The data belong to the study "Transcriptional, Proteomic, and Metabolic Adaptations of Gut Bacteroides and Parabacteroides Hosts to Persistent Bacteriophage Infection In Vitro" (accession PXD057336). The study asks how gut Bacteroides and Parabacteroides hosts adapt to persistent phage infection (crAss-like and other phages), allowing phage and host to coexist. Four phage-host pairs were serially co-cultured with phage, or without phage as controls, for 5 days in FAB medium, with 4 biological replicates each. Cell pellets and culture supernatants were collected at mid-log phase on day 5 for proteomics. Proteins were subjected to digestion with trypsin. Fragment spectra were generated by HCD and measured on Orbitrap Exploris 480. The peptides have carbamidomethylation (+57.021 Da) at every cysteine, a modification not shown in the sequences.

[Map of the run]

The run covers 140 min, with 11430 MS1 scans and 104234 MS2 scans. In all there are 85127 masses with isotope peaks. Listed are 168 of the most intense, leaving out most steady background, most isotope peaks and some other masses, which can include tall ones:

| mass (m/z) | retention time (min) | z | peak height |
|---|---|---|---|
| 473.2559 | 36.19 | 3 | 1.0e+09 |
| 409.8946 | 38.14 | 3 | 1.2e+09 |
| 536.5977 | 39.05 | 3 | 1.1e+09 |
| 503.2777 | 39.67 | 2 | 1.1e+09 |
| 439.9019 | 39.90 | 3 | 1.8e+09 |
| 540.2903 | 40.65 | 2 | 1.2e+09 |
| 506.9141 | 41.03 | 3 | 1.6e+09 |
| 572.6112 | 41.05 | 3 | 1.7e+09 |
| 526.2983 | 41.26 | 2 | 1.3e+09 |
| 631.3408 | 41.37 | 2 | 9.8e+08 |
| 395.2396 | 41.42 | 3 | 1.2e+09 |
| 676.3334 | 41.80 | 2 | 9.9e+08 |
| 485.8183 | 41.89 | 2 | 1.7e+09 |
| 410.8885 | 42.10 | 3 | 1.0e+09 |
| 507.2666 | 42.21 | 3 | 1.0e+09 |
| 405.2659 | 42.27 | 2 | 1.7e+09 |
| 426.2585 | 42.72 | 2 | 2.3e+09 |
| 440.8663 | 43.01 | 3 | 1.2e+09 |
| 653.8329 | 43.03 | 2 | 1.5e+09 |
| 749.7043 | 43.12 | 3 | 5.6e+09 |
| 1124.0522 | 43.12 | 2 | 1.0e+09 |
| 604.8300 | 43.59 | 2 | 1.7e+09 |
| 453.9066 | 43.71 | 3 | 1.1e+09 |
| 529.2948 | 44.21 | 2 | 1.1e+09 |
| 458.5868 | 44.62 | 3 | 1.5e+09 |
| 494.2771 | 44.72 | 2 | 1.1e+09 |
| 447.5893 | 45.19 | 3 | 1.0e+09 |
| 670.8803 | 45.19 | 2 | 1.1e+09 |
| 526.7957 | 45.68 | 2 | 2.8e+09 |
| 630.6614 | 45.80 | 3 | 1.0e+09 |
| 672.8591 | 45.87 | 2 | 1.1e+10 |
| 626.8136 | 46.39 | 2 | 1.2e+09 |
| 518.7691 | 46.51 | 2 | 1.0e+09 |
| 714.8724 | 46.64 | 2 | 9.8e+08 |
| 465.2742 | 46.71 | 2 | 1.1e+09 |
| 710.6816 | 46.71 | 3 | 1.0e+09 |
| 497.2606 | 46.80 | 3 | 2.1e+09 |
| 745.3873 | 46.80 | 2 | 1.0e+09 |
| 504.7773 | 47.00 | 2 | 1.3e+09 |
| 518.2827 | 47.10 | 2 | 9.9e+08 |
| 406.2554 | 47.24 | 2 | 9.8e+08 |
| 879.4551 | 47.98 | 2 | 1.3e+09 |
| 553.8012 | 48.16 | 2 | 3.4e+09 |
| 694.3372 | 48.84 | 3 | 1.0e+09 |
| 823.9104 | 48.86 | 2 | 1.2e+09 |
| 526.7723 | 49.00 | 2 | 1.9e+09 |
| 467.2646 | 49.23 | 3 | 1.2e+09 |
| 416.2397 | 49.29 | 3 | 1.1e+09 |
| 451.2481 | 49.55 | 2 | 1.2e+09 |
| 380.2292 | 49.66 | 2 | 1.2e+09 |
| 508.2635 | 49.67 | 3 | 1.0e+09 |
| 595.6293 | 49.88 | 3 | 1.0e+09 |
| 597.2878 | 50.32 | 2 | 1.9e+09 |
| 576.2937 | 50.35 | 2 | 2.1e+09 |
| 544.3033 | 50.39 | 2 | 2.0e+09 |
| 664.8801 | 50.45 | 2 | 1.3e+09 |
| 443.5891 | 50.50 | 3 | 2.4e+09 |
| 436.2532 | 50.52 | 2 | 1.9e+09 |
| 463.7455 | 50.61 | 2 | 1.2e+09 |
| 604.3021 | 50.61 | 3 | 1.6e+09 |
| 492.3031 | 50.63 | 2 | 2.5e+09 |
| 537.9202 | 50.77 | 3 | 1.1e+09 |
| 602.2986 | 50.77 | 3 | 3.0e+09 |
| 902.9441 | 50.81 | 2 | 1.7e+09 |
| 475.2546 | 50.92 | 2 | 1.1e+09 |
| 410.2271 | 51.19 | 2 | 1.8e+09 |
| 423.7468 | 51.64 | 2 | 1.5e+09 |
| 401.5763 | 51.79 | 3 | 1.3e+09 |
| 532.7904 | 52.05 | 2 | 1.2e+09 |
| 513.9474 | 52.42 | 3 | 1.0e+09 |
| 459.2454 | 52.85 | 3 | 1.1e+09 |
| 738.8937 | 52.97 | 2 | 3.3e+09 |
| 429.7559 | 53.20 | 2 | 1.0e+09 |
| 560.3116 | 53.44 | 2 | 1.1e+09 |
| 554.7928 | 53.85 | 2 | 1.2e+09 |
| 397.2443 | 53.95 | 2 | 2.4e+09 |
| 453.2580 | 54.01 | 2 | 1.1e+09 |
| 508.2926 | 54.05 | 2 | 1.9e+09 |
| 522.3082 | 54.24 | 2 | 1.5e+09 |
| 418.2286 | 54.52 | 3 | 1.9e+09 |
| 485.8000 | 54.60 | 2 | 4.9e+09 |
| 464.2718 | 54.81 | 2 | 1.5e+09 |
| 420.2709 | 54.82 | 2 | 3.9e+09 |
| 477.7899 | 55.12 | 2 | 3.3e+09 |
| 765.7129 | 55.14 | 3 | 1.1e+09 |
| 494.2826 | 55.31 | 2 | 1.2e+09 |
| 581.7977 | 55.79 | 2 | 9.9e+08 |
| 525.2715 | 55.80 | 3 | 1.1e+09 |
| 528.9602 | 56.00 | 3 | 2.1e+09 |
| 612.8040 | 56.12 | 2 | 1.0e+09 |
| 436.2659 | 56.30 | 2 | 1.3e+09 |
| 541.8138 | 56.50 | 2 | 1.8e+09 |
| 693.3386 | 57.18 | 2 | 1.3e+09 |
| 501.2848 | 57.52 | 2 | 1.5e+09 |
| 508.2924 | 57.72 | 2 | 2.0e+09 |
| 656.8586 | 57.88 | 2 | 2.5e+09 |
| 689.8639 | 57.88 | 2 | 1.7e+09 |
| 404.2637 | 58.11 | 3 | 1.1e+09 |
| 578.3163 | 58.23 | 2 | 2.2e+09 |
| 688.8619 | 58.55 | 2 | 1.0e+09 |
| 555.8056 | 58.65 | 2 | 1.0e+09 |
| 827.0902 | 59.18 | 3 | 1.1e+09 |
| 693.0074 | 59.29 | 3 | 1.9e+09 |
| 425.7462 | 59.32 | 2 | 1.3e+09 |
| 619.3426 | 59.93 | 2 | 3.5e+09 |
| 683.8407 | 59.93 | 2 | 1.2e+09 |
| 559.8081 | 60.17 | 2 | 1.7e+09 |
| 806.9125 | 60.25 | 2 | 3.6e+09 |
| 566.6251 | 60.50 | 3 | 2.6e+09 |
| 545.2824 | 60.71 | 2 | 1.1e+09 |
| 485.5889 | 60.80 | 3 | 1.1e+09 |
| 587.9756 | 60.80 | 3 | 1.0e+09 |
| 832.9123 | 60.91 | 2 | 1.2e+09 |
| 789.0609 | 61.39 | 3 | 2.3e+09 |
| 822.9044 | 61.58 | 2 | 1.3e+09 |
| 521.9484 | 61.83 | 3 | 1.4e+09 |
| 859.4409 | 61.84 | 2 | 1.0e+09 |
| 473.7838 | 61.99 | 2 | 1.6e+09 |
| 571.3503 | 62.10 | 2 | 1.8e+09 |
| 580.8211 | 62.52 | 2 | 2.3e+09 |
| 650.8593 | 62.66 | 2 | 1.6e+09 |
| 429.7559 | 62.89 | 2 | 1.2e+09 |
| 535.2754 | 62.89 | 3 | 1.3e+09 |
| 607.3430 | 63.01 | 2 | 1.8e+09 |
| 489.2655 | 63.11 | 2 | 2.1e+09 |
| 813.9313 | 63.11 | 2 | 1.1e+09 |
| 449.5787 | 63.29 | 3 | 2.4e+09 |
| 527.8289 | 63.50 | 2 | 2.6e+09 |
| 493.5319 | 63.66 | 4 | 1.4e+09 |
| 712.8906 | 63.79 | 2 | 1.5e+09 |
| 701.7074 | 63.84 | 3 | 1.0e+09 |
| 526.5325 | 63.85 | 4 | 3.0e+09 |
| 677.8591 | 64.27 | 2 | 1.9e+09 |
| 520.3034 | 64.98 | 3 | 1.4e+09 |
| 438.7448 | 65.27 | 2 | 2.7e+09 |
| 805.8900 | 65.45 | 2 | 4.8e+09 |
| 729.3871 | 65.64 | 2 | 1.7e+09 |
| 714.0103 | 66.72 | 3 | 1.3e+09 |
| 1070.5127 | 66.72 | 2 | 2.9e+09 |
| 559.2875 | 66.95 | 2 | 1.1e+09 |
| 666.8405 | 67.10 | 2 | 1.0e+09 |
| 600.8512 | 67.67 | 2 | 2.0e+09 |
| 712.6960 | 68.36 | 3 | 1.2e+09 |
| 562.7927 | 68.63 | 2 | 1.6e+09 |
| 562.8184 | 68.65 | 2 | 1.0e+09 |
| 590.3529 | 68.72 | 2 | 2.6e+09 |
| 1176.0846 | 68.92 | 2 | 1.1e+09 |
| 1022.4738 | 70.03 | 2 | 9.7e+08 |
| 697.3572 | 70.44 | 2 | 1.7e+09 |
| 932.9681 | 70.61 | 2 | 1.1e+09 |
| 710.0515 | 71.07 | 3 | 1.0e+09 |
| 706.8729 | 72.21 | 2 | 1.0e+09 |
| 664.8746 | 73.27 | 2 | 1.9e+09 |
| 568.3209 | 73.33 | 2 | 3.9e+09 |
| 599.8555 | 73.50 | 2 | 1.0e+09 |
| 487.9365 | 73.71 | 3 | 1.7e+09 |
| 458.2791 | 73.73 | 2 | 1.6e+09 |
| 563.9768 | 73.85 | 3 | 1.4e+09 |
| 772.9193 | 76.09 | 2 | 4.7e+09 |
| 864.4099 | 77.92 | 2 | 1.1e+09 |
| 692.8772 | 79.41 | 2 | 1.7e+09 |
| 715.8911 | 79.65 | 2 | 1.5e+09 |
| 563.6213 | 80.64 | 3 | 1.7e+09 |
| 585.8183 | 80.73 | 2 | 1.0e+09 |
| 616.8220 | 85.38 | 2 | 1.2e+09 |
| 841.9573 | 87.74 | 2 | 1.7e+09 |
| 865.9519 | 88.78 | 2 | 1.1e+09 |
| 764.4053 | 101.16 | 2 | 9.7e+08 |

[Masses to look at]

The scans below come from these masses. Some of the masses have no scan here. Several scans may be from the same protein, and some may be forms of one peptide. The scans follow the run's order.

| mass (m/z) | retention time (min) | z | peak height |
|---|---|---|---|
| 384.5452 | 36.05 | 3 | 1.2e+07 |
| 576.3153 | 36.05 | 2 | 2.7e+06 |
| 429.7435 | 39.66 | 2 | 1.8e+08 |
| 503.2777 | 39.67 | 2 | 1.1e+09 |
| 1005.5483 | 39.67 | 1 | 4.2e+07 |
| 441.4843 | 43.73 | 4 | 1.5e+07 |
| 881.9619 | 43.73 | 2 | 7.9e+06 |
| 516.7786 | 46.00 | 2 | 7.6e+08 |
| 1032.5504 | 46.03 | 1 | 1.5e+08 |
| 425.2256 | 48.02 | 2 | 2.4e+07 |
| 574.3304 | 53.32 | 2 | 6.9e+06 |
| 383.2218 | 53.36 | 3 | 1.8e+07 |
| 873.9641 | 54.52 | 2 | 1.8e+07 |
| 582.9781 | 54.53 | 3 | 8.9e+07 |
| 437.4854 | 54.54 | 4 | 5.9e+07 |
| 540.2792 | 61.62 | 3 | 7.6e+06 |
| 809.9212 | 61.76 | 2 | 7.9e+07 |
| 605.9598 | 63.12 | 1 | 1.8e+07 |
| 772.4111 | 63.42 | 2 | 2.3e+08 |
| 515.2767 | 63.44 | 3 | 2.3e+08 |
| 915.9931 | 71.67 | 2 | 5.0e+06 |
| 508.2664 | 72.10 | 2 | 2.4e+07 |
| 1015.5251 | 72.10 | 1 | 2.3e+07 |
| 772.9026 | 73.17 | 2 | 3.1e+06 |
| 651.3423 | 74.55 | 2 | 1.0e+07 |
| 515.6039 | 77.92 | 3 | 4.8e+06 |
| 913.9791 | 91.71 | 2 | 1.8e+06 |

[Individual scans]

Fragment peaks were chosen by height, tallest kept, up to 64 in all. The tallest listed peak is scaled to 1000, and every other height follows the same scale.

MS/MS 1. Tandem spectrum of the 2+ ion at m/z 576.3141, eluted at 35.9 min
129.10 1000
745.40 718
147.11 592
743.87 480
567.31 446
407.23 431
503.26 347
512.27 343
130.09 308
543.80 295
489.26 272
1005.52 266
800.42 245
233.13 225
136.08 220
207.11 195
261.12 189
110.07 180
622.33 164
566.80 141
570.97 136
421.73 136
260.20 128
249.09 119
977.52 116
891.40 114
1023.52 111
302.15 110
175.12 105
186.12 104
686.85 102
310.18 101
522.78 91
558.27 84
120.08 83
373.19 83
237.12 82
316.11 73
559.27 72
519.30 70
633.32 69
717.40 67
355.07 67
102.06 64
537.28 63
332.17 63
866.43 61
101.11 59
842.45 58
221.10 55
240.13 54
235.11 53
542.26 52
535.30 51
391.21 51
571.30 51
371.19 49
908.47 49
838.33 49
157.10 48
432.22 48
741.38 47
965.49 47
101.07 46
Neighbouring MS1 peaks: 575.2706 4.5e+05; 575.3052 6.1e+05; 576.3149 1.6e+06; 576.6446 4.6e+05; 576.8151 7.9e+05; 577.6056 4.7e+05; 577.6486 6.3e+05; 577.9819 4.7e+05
Call: SFRKPEPYK (99%)
Protein: Large ribosomal subunit protein uL6 (rplF, A0A6N2REF5, Bacteroides intestinalis)
Fragment matches: 101.11 is K immonium, 102.06 is E immonium, 120.08 is F immonium, 129.10 is y1-H2O, 130.09 is y1-NH3, 136.08 is Y immonium, 147.11 is y1, 207.11 is a2, 233.13 is int. PY-CO, 235.11 is b2, 261.12 is int. PY, 310.18 is y2, 391.21 is b3, 407.23 is y3, 421.73 is b7^2, 503.26 is b8^2, 519.30 is b4, 567.31 is parent-H2O^2, 633.32 is y5, 717.40 is a6, 745.40 is b6, 842.45 is b7, 977.52 is a8, 1005.52 is b8

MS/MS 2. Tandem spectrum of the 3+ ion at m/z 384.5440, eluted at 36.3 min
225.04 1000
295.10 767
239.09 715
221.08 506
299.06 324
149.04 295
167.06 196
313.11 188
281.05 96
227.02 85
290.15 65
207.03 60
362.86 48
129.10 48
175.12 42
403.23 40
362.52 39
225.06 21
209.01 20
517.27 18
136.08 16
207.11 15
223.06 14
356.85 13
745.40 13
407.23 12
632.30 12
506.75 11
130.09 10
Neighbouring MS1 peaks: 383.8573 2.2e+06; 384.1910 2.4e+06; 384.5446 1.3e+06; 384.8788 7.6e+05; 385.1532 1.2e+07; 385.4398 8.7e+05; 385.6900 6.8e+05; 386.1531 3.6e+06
Call: SFRKPEPYK (60%)
Protein: Large ribosomal subunit protein uL6 (rplF, A0A6N2REF5, Bacteroides intestinalis), if the peptide is right
Fragment matches: 129.10 is y1-H2O, 130.09 is y1-NH3, 136.08 is Y immonium, 207.11 is a2, 407.23 is y3, 745.40 is b6

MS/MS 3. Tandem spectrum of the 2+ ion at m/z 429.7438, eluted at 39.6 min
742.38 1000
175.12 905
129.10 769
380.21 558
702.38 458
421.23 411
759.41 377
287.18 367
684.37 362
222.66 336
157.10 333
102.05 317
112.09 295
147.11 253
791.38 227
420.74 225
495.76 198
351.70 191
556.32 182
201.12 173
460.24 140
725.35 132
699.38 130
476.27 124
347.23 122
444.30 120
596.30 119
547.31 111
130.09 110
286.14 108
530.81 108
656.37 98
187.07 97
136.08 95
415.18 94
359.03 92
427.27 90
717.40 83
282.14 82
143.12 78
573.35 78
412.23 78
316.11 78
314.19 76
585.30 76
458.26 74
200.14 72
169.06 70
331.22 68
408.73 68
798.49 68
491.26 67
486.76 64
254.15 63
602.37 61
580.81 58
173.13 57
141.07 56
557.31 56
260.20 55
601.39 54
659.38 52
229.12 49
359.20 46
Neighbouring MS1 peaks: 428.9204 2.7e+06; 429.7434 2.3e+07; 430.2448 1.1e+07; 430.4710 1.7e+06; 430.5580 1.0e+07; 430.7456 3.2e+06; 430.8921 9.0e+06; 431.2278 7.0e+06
Call: VGEEIRR (99%)
Protein: Large ribosomal subunit protein uL6 (rplF, A0A6N2REF5, Bacteroides intestinalis)
Fragment matches: 102.05 is E immonium, 112.09 is R-NH3 immonium, 129.10 is a2, 157.10 is b2, 169.06 is int. GE-H2O, 175.12 is y1, 187.07 is int. GE, 286.14 is b3, 287.18 is y4^2, 314.19 is y2-NH3, 316.11 is int. GEE, 331.22 is y2, 351.70 is y5^2, 380.21 is y6^2, 415.18 is b4, 420.74 is parent-H2O^2, 421.23 is parent-NH3^2, 427.27 is y3-NH3, 444.30 is y3, 556.32 is y4-NH3, 573.35 is y4, 656.37 is a6, 684.37 is b6, 742.38 is y6-NH3, 759.41 is y6

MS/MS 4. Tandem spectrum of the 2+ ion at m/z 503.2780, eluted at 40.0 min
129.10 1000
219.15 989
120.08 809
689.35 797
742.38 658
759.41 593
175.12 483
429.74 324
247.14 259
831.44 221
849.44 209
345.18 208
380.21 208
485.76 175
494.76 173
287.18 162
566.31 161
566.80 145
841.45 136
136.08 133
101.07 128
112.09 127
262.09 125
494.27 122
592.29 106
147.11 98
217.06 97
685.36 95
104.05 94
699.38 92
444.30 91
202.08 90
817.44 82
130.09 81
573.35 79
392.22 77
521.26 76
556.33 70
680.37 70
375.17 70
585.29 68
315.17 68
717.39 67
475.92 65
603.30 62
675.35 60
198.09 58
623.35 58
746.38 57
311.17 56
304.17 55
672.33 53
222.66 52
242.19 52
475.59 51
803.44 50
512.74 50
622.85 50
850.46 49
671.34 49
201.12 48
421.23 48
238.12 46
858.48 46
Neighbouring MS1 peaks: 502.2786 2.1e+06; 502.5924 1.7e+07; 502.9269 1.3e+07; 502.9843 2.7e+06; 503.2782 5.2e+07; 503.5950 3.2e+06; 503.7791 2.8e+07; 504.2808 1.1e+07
Compared with scan 3, this peptide measures about 147.07 Da heavier. The two peak together, so the shorter may have broken off the longer in the ion source. The peaks in common include scan 3's y1, y3, y4, y4^2, y6 and y6^2. Moved by the same mass: scan 3's b2 to 304.17 (b3 here), b6 to 831.44 (b7 here).
Call: FVGEEIRR (99%)
Protein: Large ribosomal subunit protein uL6 (rplF, A0A6N2REF5, Bacteroides intestinalis)
Fragment matches: 112.09 is R-NH3 immonium, 120.08 is F immonium, 175.12 is y1, 219.15 is a2, 247.14 is b2, 287.18 is y4^2, 304.17 is b3, 380.21 is y6^2, 421.23 is y7-NH3^2, 429.74 is y7^2, 444.30 is y3, 494.27 is parent-H2O^2, 494.76 is parent-NH3^2, 573.35 is y4, 685.36 is y5-NH3, 742.38 is y6-NH3, 759.41 is y6, 803.44 is a7, 831.44 is b7, 841.45 is y7-NH3, 858.48 is y7
Likely also present: M[Oxidation]NLSNLKPAEGSTK, charge 3, m/z 502.59; its peaks: 147.11 is y1, 262.09 is b2, 392.22 is y4, 521.26 is y5, 592.29 is y6, 689.35 is y7, 817.44 is y8

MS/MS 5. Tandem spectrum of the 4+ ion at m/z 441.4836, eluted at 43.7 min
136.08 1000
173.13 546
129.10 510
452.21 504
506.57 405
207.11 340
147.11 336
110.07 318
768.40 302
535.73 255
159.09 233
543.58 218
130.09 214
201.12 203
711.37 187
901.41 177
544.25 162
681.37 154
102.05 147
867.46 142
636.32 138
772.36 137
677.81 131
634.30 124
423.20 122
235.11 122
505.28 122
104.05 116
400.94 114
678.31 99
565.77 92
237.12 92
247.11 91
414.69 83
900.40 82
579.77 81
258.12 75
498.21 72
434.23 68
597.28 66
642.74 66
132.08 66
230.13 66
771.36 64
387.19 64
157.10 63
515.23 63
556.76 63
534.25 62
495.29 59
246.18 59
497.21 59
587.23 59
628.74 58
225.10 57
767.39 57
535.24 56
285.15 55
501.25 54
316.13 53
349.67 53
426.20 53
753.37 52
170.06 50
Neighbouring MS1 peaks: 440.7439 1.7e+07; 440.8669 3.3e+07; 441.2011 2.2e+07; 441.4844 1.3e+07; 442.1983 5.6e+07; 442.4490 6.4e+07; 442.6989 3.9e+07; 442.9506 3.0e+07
Call: SLVHNM[Oxidation]VVGVSEGYKK (90%)
Protein: Large ribosomal subunit protein uL6 (rplF, A0A6N2REF5, Bacteroides intestinalis)
Fragment matches: 102.05 is E immonium, 104.05 is M immonium, 110.07 is H immonium, 129.10 is y1-H2O, 130.09 is y1-NH3, 136.08 is Y immonium, 147.11 is y1, 173.13 is a2, 201.12 is b2, 349.67 is b6^2, 434.23 is y8^2, 495.29 is y4, 498.21 is int. VHNM[Oxidation], 711.37 is y6, 867.46 is y8

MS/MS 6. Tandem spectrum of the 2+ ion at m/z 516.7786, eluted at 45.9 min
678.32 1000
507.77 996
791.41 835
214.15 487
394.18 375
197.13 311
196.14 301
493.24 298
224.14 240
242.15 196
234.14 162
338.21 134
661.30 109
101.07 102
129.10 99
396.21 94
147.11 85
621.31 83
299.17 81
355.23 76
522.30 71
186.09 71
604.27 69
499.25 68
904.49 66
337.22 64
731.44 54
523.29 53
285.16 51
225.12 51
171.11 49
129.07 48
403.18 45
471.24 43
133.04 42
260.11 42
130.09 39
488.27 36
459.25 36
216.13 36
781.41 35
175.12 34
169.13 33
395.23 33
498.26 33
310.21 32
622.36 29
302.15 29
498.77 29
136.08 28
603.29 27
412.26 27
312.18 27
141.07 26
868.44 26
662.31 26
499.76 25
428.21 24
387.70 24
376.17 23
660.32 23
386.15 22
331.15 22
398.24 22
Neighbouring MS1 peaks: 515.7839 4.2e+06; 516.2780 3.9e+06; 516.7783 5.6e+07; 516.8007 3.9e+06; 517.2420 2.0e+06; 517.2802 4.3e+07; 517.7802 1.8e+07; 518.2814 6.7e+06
Call: QLLGQVCSK (99%)
Protein: Large ribosomal subunit protein uL6 (rplF, A0A6N2REF5, Bacteroides intestinalis)
Fragment matches: 101.07 is a1, 129.10 is y1-H2O, 130.09 is y1-NH3, 133.04 is C(cam) immonium, 147.11 is y1, 171.11 is int. LG, 186.09 is int. GQ, 214.15 is a2, 216.13 is y2-H2O, 224.14 is b2-H2O, 225.12 is b2-NH3, 234.14 is y2, 242.15 is b2, 260.11 is int. VC, 285.16 is int. GQV, 299.17 is int. LGQ, 302.15 is y5-H2O^2, 331.15 is y6-NH3^2, 337.22 is b3-H2O, 338.21 is b3-NH3, 355.23 is b3, 376.17 is y3-H2O, 387.70 is y7-NH3^2, 394.18 is y3, 395.23 is b4-NH3, 396.21 is y7^2, 398.24 is int. LGQV, 412.26 is b4, 493.24 is y4, 507.77 is parent-H2O^2, 522.30 is b5-H2O, 523.29 is b5-NH3, 603.29 is y5-H2O, 604.27 is y5-NH3, 621.31 is y5, 622.36 is b6-NH3, 660.32 is y6-H2O, 661.30 is y6-NH3, 678.32 is y6, 781.41 is b7-H2O, 791.41 is y7, 904.49 is y8

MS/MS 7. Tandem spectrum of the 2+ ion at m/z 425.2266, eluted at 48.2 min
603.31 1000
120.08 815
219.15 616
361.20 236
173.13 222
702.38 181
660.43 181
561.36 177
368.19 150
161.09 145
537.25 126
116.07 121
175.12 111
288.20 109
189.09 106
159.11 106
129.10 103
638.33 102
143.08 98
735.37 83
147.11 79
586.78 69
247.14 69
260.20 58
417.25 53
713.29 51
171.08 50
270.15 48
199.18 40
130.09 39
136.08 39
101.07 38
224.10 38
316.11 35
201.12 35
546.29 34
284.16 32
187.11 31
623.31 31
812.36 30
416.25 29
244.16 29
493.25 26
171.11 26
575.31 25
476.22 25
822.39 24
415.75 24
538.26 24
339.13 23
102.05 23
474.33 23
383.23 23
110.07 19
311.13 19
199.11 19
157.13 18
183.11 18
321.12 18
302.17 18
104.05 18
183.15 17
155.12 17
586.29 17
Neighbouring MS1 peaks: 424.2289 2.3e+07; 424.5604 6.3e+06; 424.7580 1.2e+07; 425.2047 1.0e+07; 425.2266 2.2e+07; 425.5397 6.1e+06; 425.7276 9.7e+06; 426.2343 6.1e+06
Relative to scan 4, the neutral mass is about 156.10 Da lighter. The peaks in common include that scan's b2 and y1. Moved by the same mass: scan 4's y3 to 288.20 (y2 here), y4 to 417.25 (y3 here), y6 to 603.31 (y5 here), y7 to 702.38 (y6 here).
Call: FVGEEIR (99%)
Protein: Large ribosomal subunit protein uL6 (rplF, A0A6N2REF5, Bacteroides intestinalis)
Fragment matches: 102.05 is E immonium, 120.08 is F immonium, 175.12 is y1, 219.15 is a2, 247.14 is b2, 288.20 is y2, 316.11 is int. GEE, 417.25 is y3, 546.29 is y4, 586.29 is y5-NH3, 603.31 is y5, 702.38 is y6

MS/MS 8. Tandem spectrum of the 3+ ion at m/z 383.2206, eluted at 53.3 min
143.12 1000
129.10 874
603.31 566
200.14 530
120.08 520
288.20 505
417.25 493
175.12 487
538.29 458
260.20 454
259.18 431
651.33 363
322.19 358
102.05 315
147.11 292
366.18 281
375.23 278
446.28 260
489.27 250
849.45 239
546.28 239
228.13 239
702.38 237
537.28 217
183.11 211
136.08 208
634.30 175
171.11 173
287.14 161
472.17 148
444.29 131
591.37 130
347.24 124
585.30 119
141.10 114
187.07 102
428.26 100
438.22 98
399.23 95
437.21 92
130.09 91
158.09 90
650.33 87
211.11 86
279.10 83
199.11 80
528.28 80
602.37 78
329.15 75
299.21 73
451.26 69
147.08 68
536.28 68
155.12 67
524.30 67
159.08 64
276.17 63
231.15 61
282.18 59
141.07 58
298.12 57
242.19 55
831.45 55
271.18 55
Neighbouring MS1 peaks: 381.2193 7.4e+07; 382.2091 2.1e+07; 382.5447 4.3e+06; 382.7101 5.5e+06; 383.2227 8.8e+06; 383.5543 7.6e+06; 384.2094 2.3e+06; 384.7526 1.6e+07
Against scan 7, the neutral mass is about 298.20 Da heavier. The peaks in common include scan 7's y1, y2, y3, y4, y5 and y6.
Call: GIKFVGEEIR (99%)
Protein: Large ribosomal subunit protein uL6 (rplF, A0A6N2REF5, Bacteroides intestinalis)
Fragment matches: 102.05 is E immonium, 120.08 is F immonium, 141.10 is b3-H2O^2, 143.12 is a2, 158.09 is y1-NH3, 159.08 is int. GE-CO, 171.11 is b2, 175.12 is y1, 187.07 is int. GE, 242.19 is int. IK, 271.18 is y2-NH3, 276.17 is int. KF, 282.18 is b3-NH3, 288.20 is y2, 299.21 is b3, 399.23 is y3-H2O, 417.25 is y3, 428.26 is b4-H2O, 446.28 is b4, 489.27 is y8^2, 528.28 is y4-H2O, 546.28 is y4, 585.30 is y5-H2O, 602.37 is b6, 603.31 is y5, 702.38 is y6, 849.45 is y7

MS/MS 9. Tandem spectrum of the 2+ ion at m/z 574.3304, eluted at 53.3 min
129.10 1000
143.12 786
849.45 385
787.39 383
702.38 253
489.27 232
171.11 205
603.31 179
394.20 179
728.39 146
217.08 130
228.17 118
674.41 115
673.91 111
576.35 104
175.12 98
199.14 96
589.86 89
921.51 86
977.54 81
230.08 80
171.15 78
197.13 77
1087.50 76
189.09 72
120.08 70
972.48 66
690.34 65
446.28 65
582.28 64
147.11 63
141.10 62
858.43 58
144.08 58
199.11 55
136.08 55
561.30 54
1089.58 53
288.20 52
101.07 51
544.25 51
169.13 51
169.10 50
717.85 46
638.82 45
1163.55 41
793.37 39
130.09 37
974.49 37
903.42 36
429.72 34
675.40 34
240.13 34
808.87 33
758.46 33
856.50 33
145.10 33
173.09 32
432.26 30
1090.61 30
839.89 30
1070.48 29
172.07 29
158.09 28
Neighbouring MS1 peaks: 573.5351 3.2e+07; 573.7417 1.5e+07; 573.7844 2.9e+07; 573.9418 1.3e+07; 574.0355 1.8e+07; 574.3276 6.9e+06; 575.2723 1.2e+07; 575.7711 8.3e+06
The same neutral mass as scan 8, at another charge and at about the same time. The peaks in common include that scan's b2, b4, y1, y2, y5, y6, y7 and y8^2.
Call: GIKFVGEEIR (90%)
Protein: Large ribosomal subunit protein uL6 (rplF, A0A6N2REF5, Bacteroides intestinalis)
Fragment matches: 120.08 is F immonium, 143.12 is a2, 158.09 is y1-NH3, 171.11 is b2, 175.12 is y1, 288.20 is y2, 432.26 is int. KFVG, 446.28 is b4, 489.27 is y8^2, 603.31 is y5, 702.38 is y6, 849.45 is y7, 977.54 is y8

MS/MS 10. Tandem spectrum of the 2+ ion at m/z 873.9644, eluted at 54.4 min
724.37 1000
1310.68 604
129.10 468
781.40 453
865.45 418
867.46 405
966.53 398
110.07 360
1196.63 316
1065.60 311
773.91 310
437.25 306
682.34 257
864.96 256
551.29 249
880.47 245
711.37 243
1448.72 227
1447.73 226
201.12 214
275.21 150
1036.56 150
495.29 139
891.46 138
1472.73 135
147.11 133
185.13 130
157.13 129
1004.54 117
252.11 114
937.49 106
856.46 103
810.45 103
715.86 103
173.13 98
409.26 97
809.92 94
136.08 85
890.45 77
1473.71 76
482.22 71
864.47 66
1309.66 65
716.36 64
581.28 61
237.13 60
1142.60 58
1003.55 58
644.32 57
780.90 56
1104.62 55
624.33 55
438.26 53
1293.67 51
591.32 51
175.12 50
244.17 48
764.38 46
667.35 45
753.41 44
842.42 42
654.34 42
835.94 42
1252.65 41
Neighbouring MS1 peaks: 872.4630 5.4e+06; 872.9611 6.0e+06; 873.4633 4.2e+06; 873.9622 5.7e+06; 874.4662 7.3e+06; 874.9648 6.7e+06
Relative to scan 5, this peptide measures about 15.99 Da lighter. Shared peaks include that scan's b2, y1, y4, y6 and y8.
Call: SLVHNMVVGVSEGYKK (99%)
Protein: Large ribosomal subunit protein uL6 (rplF, A0A6N2REF5, Bacteroides intestinalis)
Fragment matches: 110.07 is H immonium, 129.10 is y1-H2O, 136.08 is Y immonium, 147.11 is y1, 173.13 is a2, 201.12 is b2, 237.13 is int. VH, 252.11 is int. HN, 275.21 is y2, 409.26 is a4, 437.25 is b4, 482.22 is int. VHNM, 495.29 is y4, 551.29 is b5, 624.33 is y5, 654.34 is a6, 682.34 is b6, 711.37 is y6, 715.86 is y13-NH3^2, 724.37 is y13^2, 764.38 is b7-NH3, 773.91 is y14^2, 781.40 is b7, 864.96 is parent-H2O^2, 865.45 is parent-NH3^2, 867.46 is y8, 880.47 is b8, 937.49 is b9, 966.53 is y9, 1036.56 is b10, 1065.60 is y10, 1196.63 is y11, 1252.65 is b12, 1309.66 is b13, 1310.68 is y12, 1447.73 is y13, 1472.73 is b14

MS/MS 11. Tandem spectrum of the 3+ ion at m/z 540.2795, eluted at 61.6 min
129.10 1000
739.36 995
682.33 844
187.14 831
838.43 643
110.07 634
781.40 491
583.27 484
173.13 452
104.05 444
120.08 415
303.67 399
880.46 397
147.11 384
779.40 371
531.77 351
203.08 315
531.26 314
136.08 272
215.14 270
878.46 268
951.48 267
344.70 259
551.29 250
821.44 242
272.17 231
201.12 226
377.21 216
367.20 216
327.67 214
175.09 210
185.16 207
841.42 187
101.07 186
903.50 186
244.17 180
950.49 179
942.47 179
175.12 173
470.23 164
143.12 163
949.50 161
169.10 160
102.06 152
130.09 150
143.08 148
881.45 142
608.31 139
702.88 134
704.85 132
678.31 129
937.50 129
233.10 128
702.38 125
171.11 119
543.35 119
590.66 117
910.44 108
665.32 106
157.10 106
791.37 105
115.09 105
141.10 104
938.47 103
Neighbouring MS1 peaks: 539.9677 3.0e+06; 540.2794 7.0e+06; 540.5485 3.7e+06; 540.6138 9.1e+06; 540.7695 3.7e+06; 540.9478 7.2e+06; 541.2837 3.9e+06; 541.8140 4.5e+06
Relative to scan 10, this peptide measures about 128.10 Da lighter. Recurring here: that scan's b2, b5, b6, b7, b9 and y1. Moved by the same mass: scan 10's y4 to 367.20 (y3 here), y6 to 583.27 (y5 here), y8 to 739.36 (y7 here), y9 to 838.43 (y8 here).
Call: SLVHNMVVGVSEGYK (99%)
Protein: Large ribosomal subunit protein uL6 (rplF, A0A6N2REF5, Bacteroides intestinalis)
Fragment matches: 102.06 is E immonium, 104.05 is M immonium, 110.07 is H immonium, 129.10 is y1-H2O, 130.09 is y1-NH3, 136.08 is Y immonium, 147.11 is y1, 157.10 is int. VG, 173.13 is a2, 201.12 is b2, 367.20 is y3, 551.29 is b5, 583.27 is y5, 682.33 is b6, 739.36 is y7, 781.40 is b7, 838.43 is y8, 937.50 is b9

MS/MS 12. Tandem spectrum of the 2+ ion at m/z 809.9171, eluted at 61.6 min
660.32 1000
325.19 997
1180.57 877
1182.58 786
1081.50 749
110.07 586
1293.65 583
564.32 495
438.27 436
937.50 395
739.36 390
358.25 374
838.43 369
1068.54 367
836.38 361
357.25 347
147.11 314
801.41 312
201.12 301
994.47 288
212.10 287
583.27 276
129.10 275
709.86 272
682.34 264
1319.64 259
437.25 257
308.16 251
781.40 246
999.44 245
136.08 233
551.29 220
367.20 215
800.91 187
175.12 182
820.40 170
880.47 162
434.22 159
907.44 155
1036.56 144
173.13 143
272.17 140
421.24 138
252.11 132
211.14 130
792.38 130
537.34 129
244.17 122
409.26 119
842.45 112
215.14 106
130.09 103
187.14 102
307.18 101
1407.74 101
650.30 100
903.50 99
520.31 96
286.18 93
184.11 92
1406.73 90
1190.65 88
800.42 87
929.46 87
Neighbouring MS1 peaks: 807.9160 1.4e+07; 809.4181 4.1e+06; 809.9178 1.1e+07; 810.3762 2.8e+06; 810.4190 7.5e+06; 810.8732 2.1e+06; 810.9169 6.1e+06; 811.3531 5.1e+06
The same neutral mass as scan 11, in a different charge state and at about the same time. The peaks in common include scan 11's b6, b7, b9, y1, y3, y5, y7 and y8.
Call: SLVHNMVVGVSEGYK (99%)
Protein: Large ribosomal subunit protein uL6 (rplF, A0A6N2REF5, Bacteroides intestinalis)
Fragment matches: 110.07 is H immonium, 129.10 is y1-H2O, 130.09 is y1-NH3, 136.08 is Y immonium, 147.11 is y1, 173.13 is a2, 201.12 is b2, 252.11 is int. HN, 367.20 is y3, 409.26 is a4, 437.25 is b4, 551.29 is b5, 583.27 is y5, 660.32 is y12^2, 682.34 is b6, 709.86 is y13^2, 739.36 is y7, 781.40 is b7, 800.91 is parent-H2O^2, 801.41 is parent-NH3^2, 838.43 is y8, 880.47 is b8, 937.50 is b9, 1036.56 is b10, 1068.54 is y10, 1182.58 is y11, 1319.64 is y12
Likely also present: NPIIVSSSGLTDSAEK, charge 2, m/z 809.42; its peaks: 212.10 is b2, 325.19 is b3, 438.27 is b4, 537.34 is b5, 650.30 is y6, 820.40 is y8, 907.44 is y9, 994.47 is y10, 1081.50 is y11, 1180.57 is y12, 1293.65 is y13

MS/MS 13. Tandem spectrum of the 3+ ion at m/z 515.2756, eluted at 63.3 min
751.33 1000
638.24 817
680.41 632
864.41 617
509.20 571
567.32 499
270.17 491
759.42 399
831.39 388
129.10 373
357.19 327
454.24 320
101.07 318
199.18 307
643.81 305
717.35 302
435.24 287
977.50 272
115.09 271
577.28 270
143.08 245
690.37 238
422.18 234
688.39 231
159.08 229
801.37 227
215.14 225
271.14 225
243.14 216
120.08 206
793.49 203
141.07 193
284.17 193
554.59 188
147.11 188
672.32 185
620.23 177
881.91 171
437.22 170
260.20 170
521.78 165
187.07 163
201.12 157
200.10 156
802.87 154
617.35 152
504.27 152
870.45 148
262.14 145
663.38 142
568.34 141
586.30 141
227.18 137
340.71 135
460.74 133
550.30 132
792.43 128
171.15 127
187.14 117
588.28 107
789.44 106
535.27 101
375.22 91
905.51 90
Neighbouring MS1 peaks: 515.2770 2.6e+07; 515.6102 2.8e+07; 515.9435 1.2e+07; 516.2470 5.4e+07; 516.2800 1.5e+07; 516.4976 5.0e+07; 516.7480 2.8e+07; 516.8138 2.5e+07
Call: NKNPLIILESCDK (99%)
Protein: Large ribosomal subunit protein uL6 (rplF, A0A6N2REF5, Bacteroides intestinalis)
Fragment matches: 129.10 is y1-H2O, 147.11 is y1, 199.18 is int. LI-CO, 227.18 is int. LI, 243.14 is b2, 262.14 is y2, 284.17 is b5^2, 340.71 is b6^2, 357.19 is b3, 437.22 is b4-NH3, 454.24 is b4, 509.20 is y4, 550.30 is b5-NH3, 567.32 is b5, 620.23 is y5-H2O, 638.24 is y5, 663.38 is b6-NH3, 680.41 is b6, 751.33 is y6, 793.49 is b7, 864.41 is y7, 977.50 is y8

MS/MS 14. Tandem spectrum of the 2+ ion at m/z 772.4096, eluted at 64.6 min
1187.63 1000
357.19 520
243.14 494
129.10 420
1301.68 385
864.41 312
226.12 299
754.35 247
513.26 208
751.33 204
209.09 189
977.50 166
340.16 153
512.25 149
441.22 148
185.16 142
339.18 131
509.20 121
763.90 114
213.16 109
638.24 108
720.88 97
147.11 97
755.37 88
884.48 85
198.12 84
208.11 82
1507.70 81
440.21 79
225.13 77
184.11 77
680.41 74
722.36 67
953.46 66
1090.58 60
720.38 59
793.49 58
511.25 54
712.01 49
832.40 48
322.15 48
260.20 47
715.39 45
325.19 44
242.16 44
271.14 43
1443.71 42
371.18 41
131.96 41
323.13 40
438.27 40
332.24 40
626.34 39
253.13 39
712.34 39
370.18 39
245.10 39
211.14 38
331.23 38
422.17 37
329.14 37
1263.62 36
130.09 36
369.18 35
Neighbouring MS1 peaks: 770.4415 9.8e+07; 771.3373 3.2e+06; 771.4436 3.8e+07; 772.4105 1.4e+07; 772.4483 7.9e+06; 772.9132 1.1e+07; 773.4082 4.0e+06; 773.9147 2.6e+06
Same neutral mass as scan 13, at another charge. Shared peaks include that scan's b6, b7, y1, y4, y5, y6, y7 and y8.
Call: NKNPLIILESCDK (99%)
Protein: Large ribosomal subunit protein uL6 (rplF, A0A6N2REF5, Bacteroides intestinalis)
Fragment matches: 129.10 is y1-H2O, 130.09 is y1-NH3, 147.11 is y1, 211.14 is int. PL, 225.13 is b2-H2O, 226.12 is b2-NH3, 243.14 is b2, 325.19 is int. NPL, 339.18 is b3-H2O, 340.16 is b3-NH3, 357.19 is b3, 422.17 is y3, 438.27 is int. NPLI, 509.20 is y4, 638.24 is y5, 680.41 is b6, 715.39 is y12^2, 751.33 is y6, 763.90 is parent-NH3^2, 793.49 is b7, 864.41 is y7, 977.50 is y8, 1090.58 is y9, 1187.63 is y10, 1301.68 is y11

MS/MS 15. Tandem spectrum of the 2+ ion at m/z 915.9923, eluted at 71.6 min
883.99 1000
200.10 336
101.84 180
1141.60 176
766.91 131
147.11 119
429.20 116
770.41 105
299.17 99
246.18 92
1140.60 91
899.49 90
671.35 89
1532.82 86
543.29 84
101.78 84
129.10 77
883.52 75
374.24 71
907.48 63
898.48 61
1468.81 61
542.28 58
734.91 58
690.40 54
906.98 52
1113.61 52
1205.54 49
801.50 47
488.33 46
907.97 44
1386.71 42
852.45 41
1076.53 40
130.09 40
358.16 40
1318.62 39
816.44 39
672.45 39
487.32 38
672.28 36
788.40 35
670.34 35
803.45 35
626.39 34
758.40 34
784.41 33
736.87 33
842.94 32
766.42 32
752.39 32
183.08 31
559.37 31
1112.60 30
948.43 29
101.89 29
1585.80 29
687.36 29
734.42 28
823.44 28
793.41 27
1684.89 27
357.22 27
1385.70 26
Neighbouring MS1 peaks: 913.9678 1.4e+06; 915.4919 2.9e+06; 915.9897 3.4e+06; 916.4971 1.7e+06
Call: unknown

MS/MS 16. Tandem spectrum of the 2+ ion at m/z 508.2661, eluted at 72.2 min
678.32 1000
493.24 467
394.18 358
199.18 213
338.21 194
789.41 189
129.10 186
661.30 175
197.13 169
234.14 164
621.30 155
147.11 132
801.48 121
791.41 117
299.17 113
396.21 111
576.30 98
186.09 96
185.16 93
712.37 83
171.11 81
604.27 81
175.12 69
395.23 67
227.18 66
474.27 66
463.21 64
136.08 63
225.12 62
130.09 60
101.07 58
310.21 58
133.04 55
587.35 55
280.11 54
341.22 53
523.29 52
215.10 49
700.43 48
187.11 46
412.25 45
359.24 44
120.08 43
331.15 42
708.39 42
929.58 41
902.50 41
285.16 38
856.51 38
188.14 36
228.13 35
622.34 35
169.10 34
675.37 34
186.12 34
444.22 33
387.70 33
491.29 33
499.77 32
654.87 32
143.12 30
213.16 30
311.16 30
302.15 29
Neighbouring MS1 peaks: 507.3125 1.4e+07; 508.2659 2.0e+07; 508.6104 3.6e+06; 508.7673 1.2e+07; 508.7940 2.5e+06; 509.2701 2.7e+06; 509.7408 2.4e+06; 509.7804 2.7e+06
Relative to scan 6, the neutral mass is about 17.02 Da lighter. The peaks in common include scan 6's y1, y2, y3, y4, y5, y6, y7 and y7^2. Shifted by that mass: that scan's b2 to 225.12, b3 to 338.21, b4 to 395.23.
Call: [Gln->pyro-Glu]-QLLGQVCSK (99%)
Protein: Large ribosomal subunit protein uL6 (rplF, A0A6N2REF5, Bacteroides intestinalis)
Fragment matches: 101.07 is Q immonium, 129.10 is y1-H2O, 130.09 is y1-NH3, 133.04 is C(cam) immonium, 143.12 is int. LG-CO, 147.11 is y1, 171.11 is int. LG, 186.09 is int. GQ, 197.13 is a2, 225.12 is b2, 228.13 is int. QV, 234.14 is y2, 285.16 is int. GQV, 299.17 is int. LGQ, 302.15 is y5-H2O^2, 310.21 is a3, 311.16 is y5^2, 331.15 is y6-NH3^2, 338.21 is b3, 387.70 is y7-NH3^2, 394.18 is y3, 395.23 is b4, 396.21 is y7^2, 493.24 is y4, 523.29 is b5, 604.27 is y5-NH3, 621.30 is y5, 661.30 is y6-NH3, 678.32 is y6, 791.41 is y7
Likely also present: IINVLGSDGK, charge 2, m/z 508.29; its peaks: 227.18 is b2, 341.22 is b3, 463.21 is y5, 576.30 is y6, 789.41 is y8

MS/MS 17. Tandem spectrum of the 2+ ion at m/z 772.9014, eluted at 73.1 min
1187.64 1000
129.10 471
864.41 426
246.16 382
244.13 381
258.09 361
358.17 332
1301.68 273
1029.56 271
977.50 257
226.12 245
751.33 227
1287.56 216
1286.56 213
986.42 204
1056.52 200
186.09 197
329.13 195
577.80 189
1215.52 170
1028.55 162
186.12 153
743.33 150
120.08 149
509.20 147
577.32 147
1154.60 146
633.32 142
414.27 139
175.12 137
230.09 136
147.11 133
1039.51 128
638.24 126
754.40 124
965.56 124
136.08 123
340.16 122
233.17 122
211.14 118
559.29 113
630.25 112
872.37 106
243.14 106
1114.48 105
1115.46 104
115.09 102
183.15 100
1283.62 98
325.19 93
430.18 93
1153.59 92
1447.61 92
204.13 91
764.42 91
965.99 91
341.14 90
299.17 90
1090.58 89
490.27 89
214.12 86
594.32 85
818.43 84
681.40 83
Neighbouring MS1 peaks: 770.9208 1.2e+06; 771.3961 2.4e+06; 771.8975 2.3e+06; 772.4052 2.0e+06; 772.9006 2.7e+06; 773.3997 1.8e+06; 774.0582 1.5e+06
Compared with scan 13, this peptide measures about 0.98 Da heavier. Shared peaks include scan 13's y1, y4, y5, y6, y7 and y8. Moved by the same mass: that scan's b2 to 244.13, b3 to 358.17, b6 to 681.40.
Call: N[Deamidated]KNPLIILESCDK (90%); or NKN[Deamidated]PLIILESCDK (5%)
Protein: Large ribosomal subunit protein uL6 (rplF, A0A6N2REF5, Bacteroides intestinalis)
Fragment matches, taking the likeliest candidate: 129.10 is y1-H2O, 147.11 is y1, 226.12 is b2-H2O, 244.13 is b2, 325.19 is int. NPL, 340.16 is b3-H2O, 341.14 is b3-NH3, 358.17 is b3, 509.20 is y4, 594.32 is y10^2, 638.24 is y5, 681.40 is b6, 751.33 is y6, 864.41 is y7, 977.50 is y8, 1090.58 is y9, 1187.64 is y10, 1301.68 is y11

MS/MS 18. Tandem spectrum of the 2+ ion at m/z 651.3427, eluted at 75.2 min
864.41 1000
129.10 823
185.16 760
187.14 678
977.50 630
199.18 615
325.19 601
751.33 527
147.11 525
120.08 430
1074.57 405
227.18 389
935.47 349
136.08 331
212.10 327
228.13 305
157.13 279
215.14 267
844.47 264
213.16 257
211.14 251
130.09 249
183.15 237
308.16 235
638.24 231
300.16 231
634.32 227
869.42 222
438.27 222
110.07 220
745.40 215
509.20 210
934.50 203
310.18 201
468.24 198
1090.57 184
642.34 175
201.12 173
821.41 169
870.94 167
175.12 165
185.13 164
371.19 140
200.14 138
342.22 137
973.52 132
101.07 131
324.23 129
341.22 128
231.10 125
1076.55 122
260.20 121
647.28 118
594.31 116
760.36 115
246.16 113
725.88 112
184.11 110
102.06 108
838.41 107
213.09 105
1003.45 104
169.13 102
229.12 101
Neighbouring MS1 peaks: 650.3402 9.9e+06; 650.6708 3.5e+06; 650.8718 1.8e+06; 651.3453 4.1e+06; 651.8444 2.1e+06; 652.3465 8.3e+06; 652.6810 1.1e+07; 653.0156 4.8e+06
Against scan 14, this peptide measures about 242.13 Da lighter. The peaks in common include scan 14's y1, y4, y5, y6, y7, y8 and y9. Shifted by that mass, divided by the ion's charge: scan 14's b6 to 438.27 (b4 here), y12^2 to 594.31 (y10^2 here).
Call: NPLIILESCDK (99%)
Protein: Large ribosomal subunit protein uL6 (rplF, A0A6N2REF5, Bacteroides intestinalis)
Fragment matches: 102.06 is E immonium, 129.10 is y1-H2O, 130.09 is y1-NH3, 147.11 is y1, 184.11 is a2, 212.10 is b2, 308.16 is b3-NH3, 324.23 is int. PLI, 325.19 is b3, 438.27 is b4, 509.20 is y4, 594.31 is y10^2, 638.24 is y5, 642.34 is parent-H2O^2, 751.33 is y6, 864.41 is y7, 977.50 is y8, 1090.57 is y9

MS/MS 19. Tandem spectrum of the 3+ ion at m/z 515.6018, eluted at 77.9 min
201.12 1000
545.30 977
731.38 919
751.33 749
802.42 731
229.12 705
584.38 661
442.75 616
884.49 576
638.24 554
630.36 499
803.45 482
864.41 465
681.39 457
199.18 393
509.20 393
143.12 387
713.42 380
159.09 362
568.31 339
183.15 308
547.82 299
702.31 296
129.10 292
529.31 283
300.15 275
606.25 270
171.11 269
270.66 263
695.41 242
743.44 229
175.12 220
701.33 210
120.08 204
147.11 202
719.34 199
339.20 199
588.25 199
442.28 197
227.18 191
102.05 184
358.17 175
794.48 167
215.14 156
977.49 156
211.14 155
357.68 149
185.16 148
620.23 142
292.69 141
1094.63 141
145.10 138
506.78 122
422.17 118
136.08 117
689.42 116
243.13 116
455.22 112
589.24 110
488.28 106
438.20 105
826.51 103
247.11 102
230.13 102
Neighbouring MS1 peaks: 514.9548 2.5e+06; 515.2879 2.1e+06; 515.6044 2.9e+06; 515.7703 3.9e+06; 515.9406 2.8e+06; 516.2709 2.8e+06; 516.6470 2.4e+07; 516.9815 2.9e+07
The same neutral mass as scan 17, in a different charge state, but 5 min later. A modification may sit on another residue here, which would move the fragments between the two sites. Recurring here: that scan's b3, b6, y1, y4, y5, y6, y7 and y8.
Call: NKN[Deamidated]PLIILESCDK (55%); or N[Deamidated]KNPLIILESCDK (40%)
Protein: Large ribosomal subunit protein uL6 (rplF, A0A6N2REF5, Bacteroides intestinalis)
Fragment matches, taking the likeliest candidate: 102.05 is E immonium, 129.10 is y1-H2O, 147.11 is y1, 358.17 is b3, 422.17 is y3, 438.20 is b4-NH3, 455.22 is b4, 509.20 is y4, 568.31 is b5, 620.23 is y5-H2O, 638.24 is y5, 681.39 is b6, 751.33 is y6, 794.48 is b7, 864.41 is y7, 977.49 is y8

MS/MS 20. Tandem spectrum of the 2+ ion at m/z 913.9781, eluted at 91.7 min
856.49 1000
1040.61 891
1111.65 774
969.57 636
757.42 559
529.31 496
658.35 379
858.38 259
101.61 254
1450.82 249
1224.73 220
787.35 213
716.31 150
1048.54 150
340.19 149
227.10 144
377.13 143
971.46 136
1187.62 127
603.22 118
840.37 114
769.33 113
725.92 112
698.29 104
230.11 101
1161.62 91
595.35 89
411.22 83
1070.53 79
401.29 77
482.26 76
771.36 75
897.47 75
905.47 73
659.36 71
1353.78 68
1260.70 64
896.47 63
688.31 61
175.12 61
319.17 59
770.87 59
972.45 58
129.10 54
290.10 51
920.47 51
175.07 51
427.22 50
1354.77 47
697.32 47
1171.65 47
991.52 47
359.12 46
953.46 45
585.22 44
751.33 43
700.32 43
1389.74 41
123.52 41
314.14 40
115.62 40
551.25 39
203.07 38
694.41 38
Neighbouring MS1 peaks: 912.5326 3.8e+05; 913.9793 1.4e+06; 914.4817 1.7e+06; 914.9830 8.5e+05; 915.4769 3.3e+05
Call: SSDSPELAAIVVEPISGR (99%)
Protein: Aldose 1-epimerase (mro_4, A0A6N2VJS4, Bacteroides intestinalis)
Fragment matches: 175.07 is b2, 175.12 is y1, 203.07 is int. SD, 227.10 is int. PE, 290.10 is b3, 314.14 is int. SPE, 319.17 is y3, 340.19 is int. PEL, 359.12 is b4-H2O, 377.13 is b4, 411.22 is int. PELA, 427.22 is int. SPEL, 482.26 is int. PELAA, 529.31 is y5, 585.22 is b6-H2O, 595.35 is int. PELAAI, 603.22 is b6, 658.35 is y6, 688.31 is a7, 698.29 is b7-H2O, 716.31 is b7, 725.92 is y14^2, 757.42 is y7, 769.33 is b8-H2O, 787.35 is b8, 840.37 is b9-H2O, 856.49 is y8, 858.38 is b9, 953.46 is b10-H2O, 969.57 is y9, 971.46 is b10, 1040.61 is y10, 1070.53 is b11, 1111.65 is y11, 1224.73 is y12, 1353.78 is y13, 1450.82 is y14

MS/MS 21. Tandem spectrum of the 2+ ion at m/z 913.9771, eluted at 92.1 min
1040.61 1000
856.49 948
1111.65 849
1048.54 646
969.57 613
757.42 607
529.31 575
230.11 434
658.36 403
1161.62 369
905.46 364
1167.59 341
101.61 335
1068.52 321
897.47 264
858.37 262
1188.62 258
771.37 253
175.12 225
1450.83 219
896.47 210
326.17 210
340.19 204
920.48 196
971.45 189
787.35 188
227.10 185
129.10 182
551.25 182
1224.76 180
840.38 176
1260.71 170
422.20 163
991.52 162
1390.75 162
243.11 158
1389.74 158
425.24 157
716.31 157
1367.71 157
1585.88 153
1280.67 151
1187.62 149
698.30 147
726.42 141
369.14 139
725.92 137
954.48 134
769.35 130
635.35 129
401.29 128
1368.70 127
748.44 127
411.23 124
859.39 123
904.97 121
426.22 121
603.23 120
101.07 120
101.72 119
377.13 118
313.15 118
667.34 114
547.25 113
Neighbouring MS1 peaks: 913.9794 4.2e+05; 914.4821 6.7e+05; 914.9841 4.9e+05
Same precursor as scan 20 and at about the same time. The peaks in common include that scan's y6, y7, y8, y9, y10, y11, y14 and y14^2.
Call: SSDSPELAAIVVEPISGR (99%)
Protein: Aldose 1-epimerase (mro_4, A0A6N2VJS4, Bacteroides intestinalis)
Fragment matches: 175.12 is y1, 227.10 is int. PE, 326.17 is int. VEP, 340.19 is int. PEL, 377.13 is b4, 411.23 is int. PELA, 425.24 is int. VVEP, 529.31 is y5, 603.23 is b6, 658.36 is y6, 698.30 is b7-H2O, 716.31 is b7, 725.92 is y14^2, 726.42 is y14^2 M+1, 757.42 is y7, 769.35 is b8-H2O, 787.35 is b8, 840.38 is b9-H2O, 856.49 is y8, 904.97 is parent-H2O^2, 905.46 is parent-NH3^2, 969.57 is y9, 971.45 is b10, 1040.61 is y10, 1111.65 is y11, 1450.83 is y14

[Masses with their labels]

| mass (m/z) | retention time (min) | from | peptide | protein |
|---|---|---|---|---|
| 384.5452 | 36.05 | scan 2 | SFRKPEPYK (uncertain) | rplF, if the peptide is right |
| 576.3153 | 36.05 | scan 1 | SFRKPEPYK | rplF |
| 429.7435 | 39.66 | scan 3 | VGEEIRR | rplF |
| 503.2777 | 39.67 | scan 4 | FVGEEIRR | rplF |
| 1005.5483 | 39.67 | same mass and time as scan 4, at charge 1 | FVGEEIRR | rplF |
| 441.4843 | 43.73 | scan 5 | SLVHNM[Oxidation]VVGVSEGYKK | rplF |
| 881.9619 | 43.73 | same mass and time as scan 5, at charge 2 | SLVHNM[Oxidation]VVGVSEGYKK | rplF |
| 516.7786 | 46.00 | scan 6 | QLLGQVCSK | rplF |
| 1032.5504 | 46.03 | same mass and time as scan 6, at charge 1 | QLLGQVCSK | rplF |
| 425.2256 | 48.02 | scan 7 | FVGEEIR | rplF |
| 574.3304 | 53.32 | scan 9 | GIKFVGEEIR | rplF |
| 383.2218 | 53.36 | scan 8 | GIKFVGEEIR | rplF |
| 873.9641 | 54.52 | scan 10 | SLVHNMVVGVSEGYKK | rplF |
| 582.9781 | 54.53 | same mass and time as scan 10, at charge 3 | SLVHNMVVGVSEGYKK | rplF |
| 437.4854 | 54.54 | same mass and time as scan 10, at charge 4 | SLVHNMVVGVSEGYKK | rplF |
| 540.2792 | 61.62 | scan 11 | SLVHNMVVGVSEGYK | rplF |
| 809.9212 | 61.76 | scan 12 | SLVHNMVVGVSEGYK | rplF |
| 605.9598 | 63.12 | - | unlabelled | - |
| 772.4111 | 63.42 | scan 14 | NKNPLIILESCDK | rplF |
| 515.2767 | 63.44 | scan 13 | NKNPLIILESCDK | rplF |
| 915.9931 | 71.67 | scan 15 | unlabelled | - |
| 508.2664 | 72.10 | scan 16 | [Gln->pyro-Glu]-QLLGQVCSK | rplF |
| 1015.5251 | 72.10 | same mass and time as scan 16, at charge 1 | [Gln->pyro-Glu]-QLLGQVCSK | rplF |
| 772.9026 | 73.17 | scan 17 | N[Deamidated]KNPLIILESCDK (site uncertain) | rplF |
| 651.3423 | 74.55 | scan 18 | NPLIILESCDK | rplF |
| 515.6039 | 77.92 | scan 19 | NKN[Deamidated]PLIILESCDK (site uncertain) | rplF |
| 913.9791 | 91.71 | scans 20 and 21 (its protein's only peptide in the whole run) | SSDSPELAAIVVEPISGR | Aldose 1-epimerase (A0A6N2VJS4) (rests on one peptide) |

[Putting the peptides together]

- Scans 1, 3, 4, 5, 6, 7, 8, 9, 10, 11, 12, 13, 14, 16, 17, 18 and 19: 10 peptides of Large ribosomal subunit protein uL6 (rplF, A0A6N2REF5, Bacteroides intestinalis). These scans cover residues 75-90, 135-156, 159-167 and 170-180 of its 189 residues. Scan 2 may belong here too.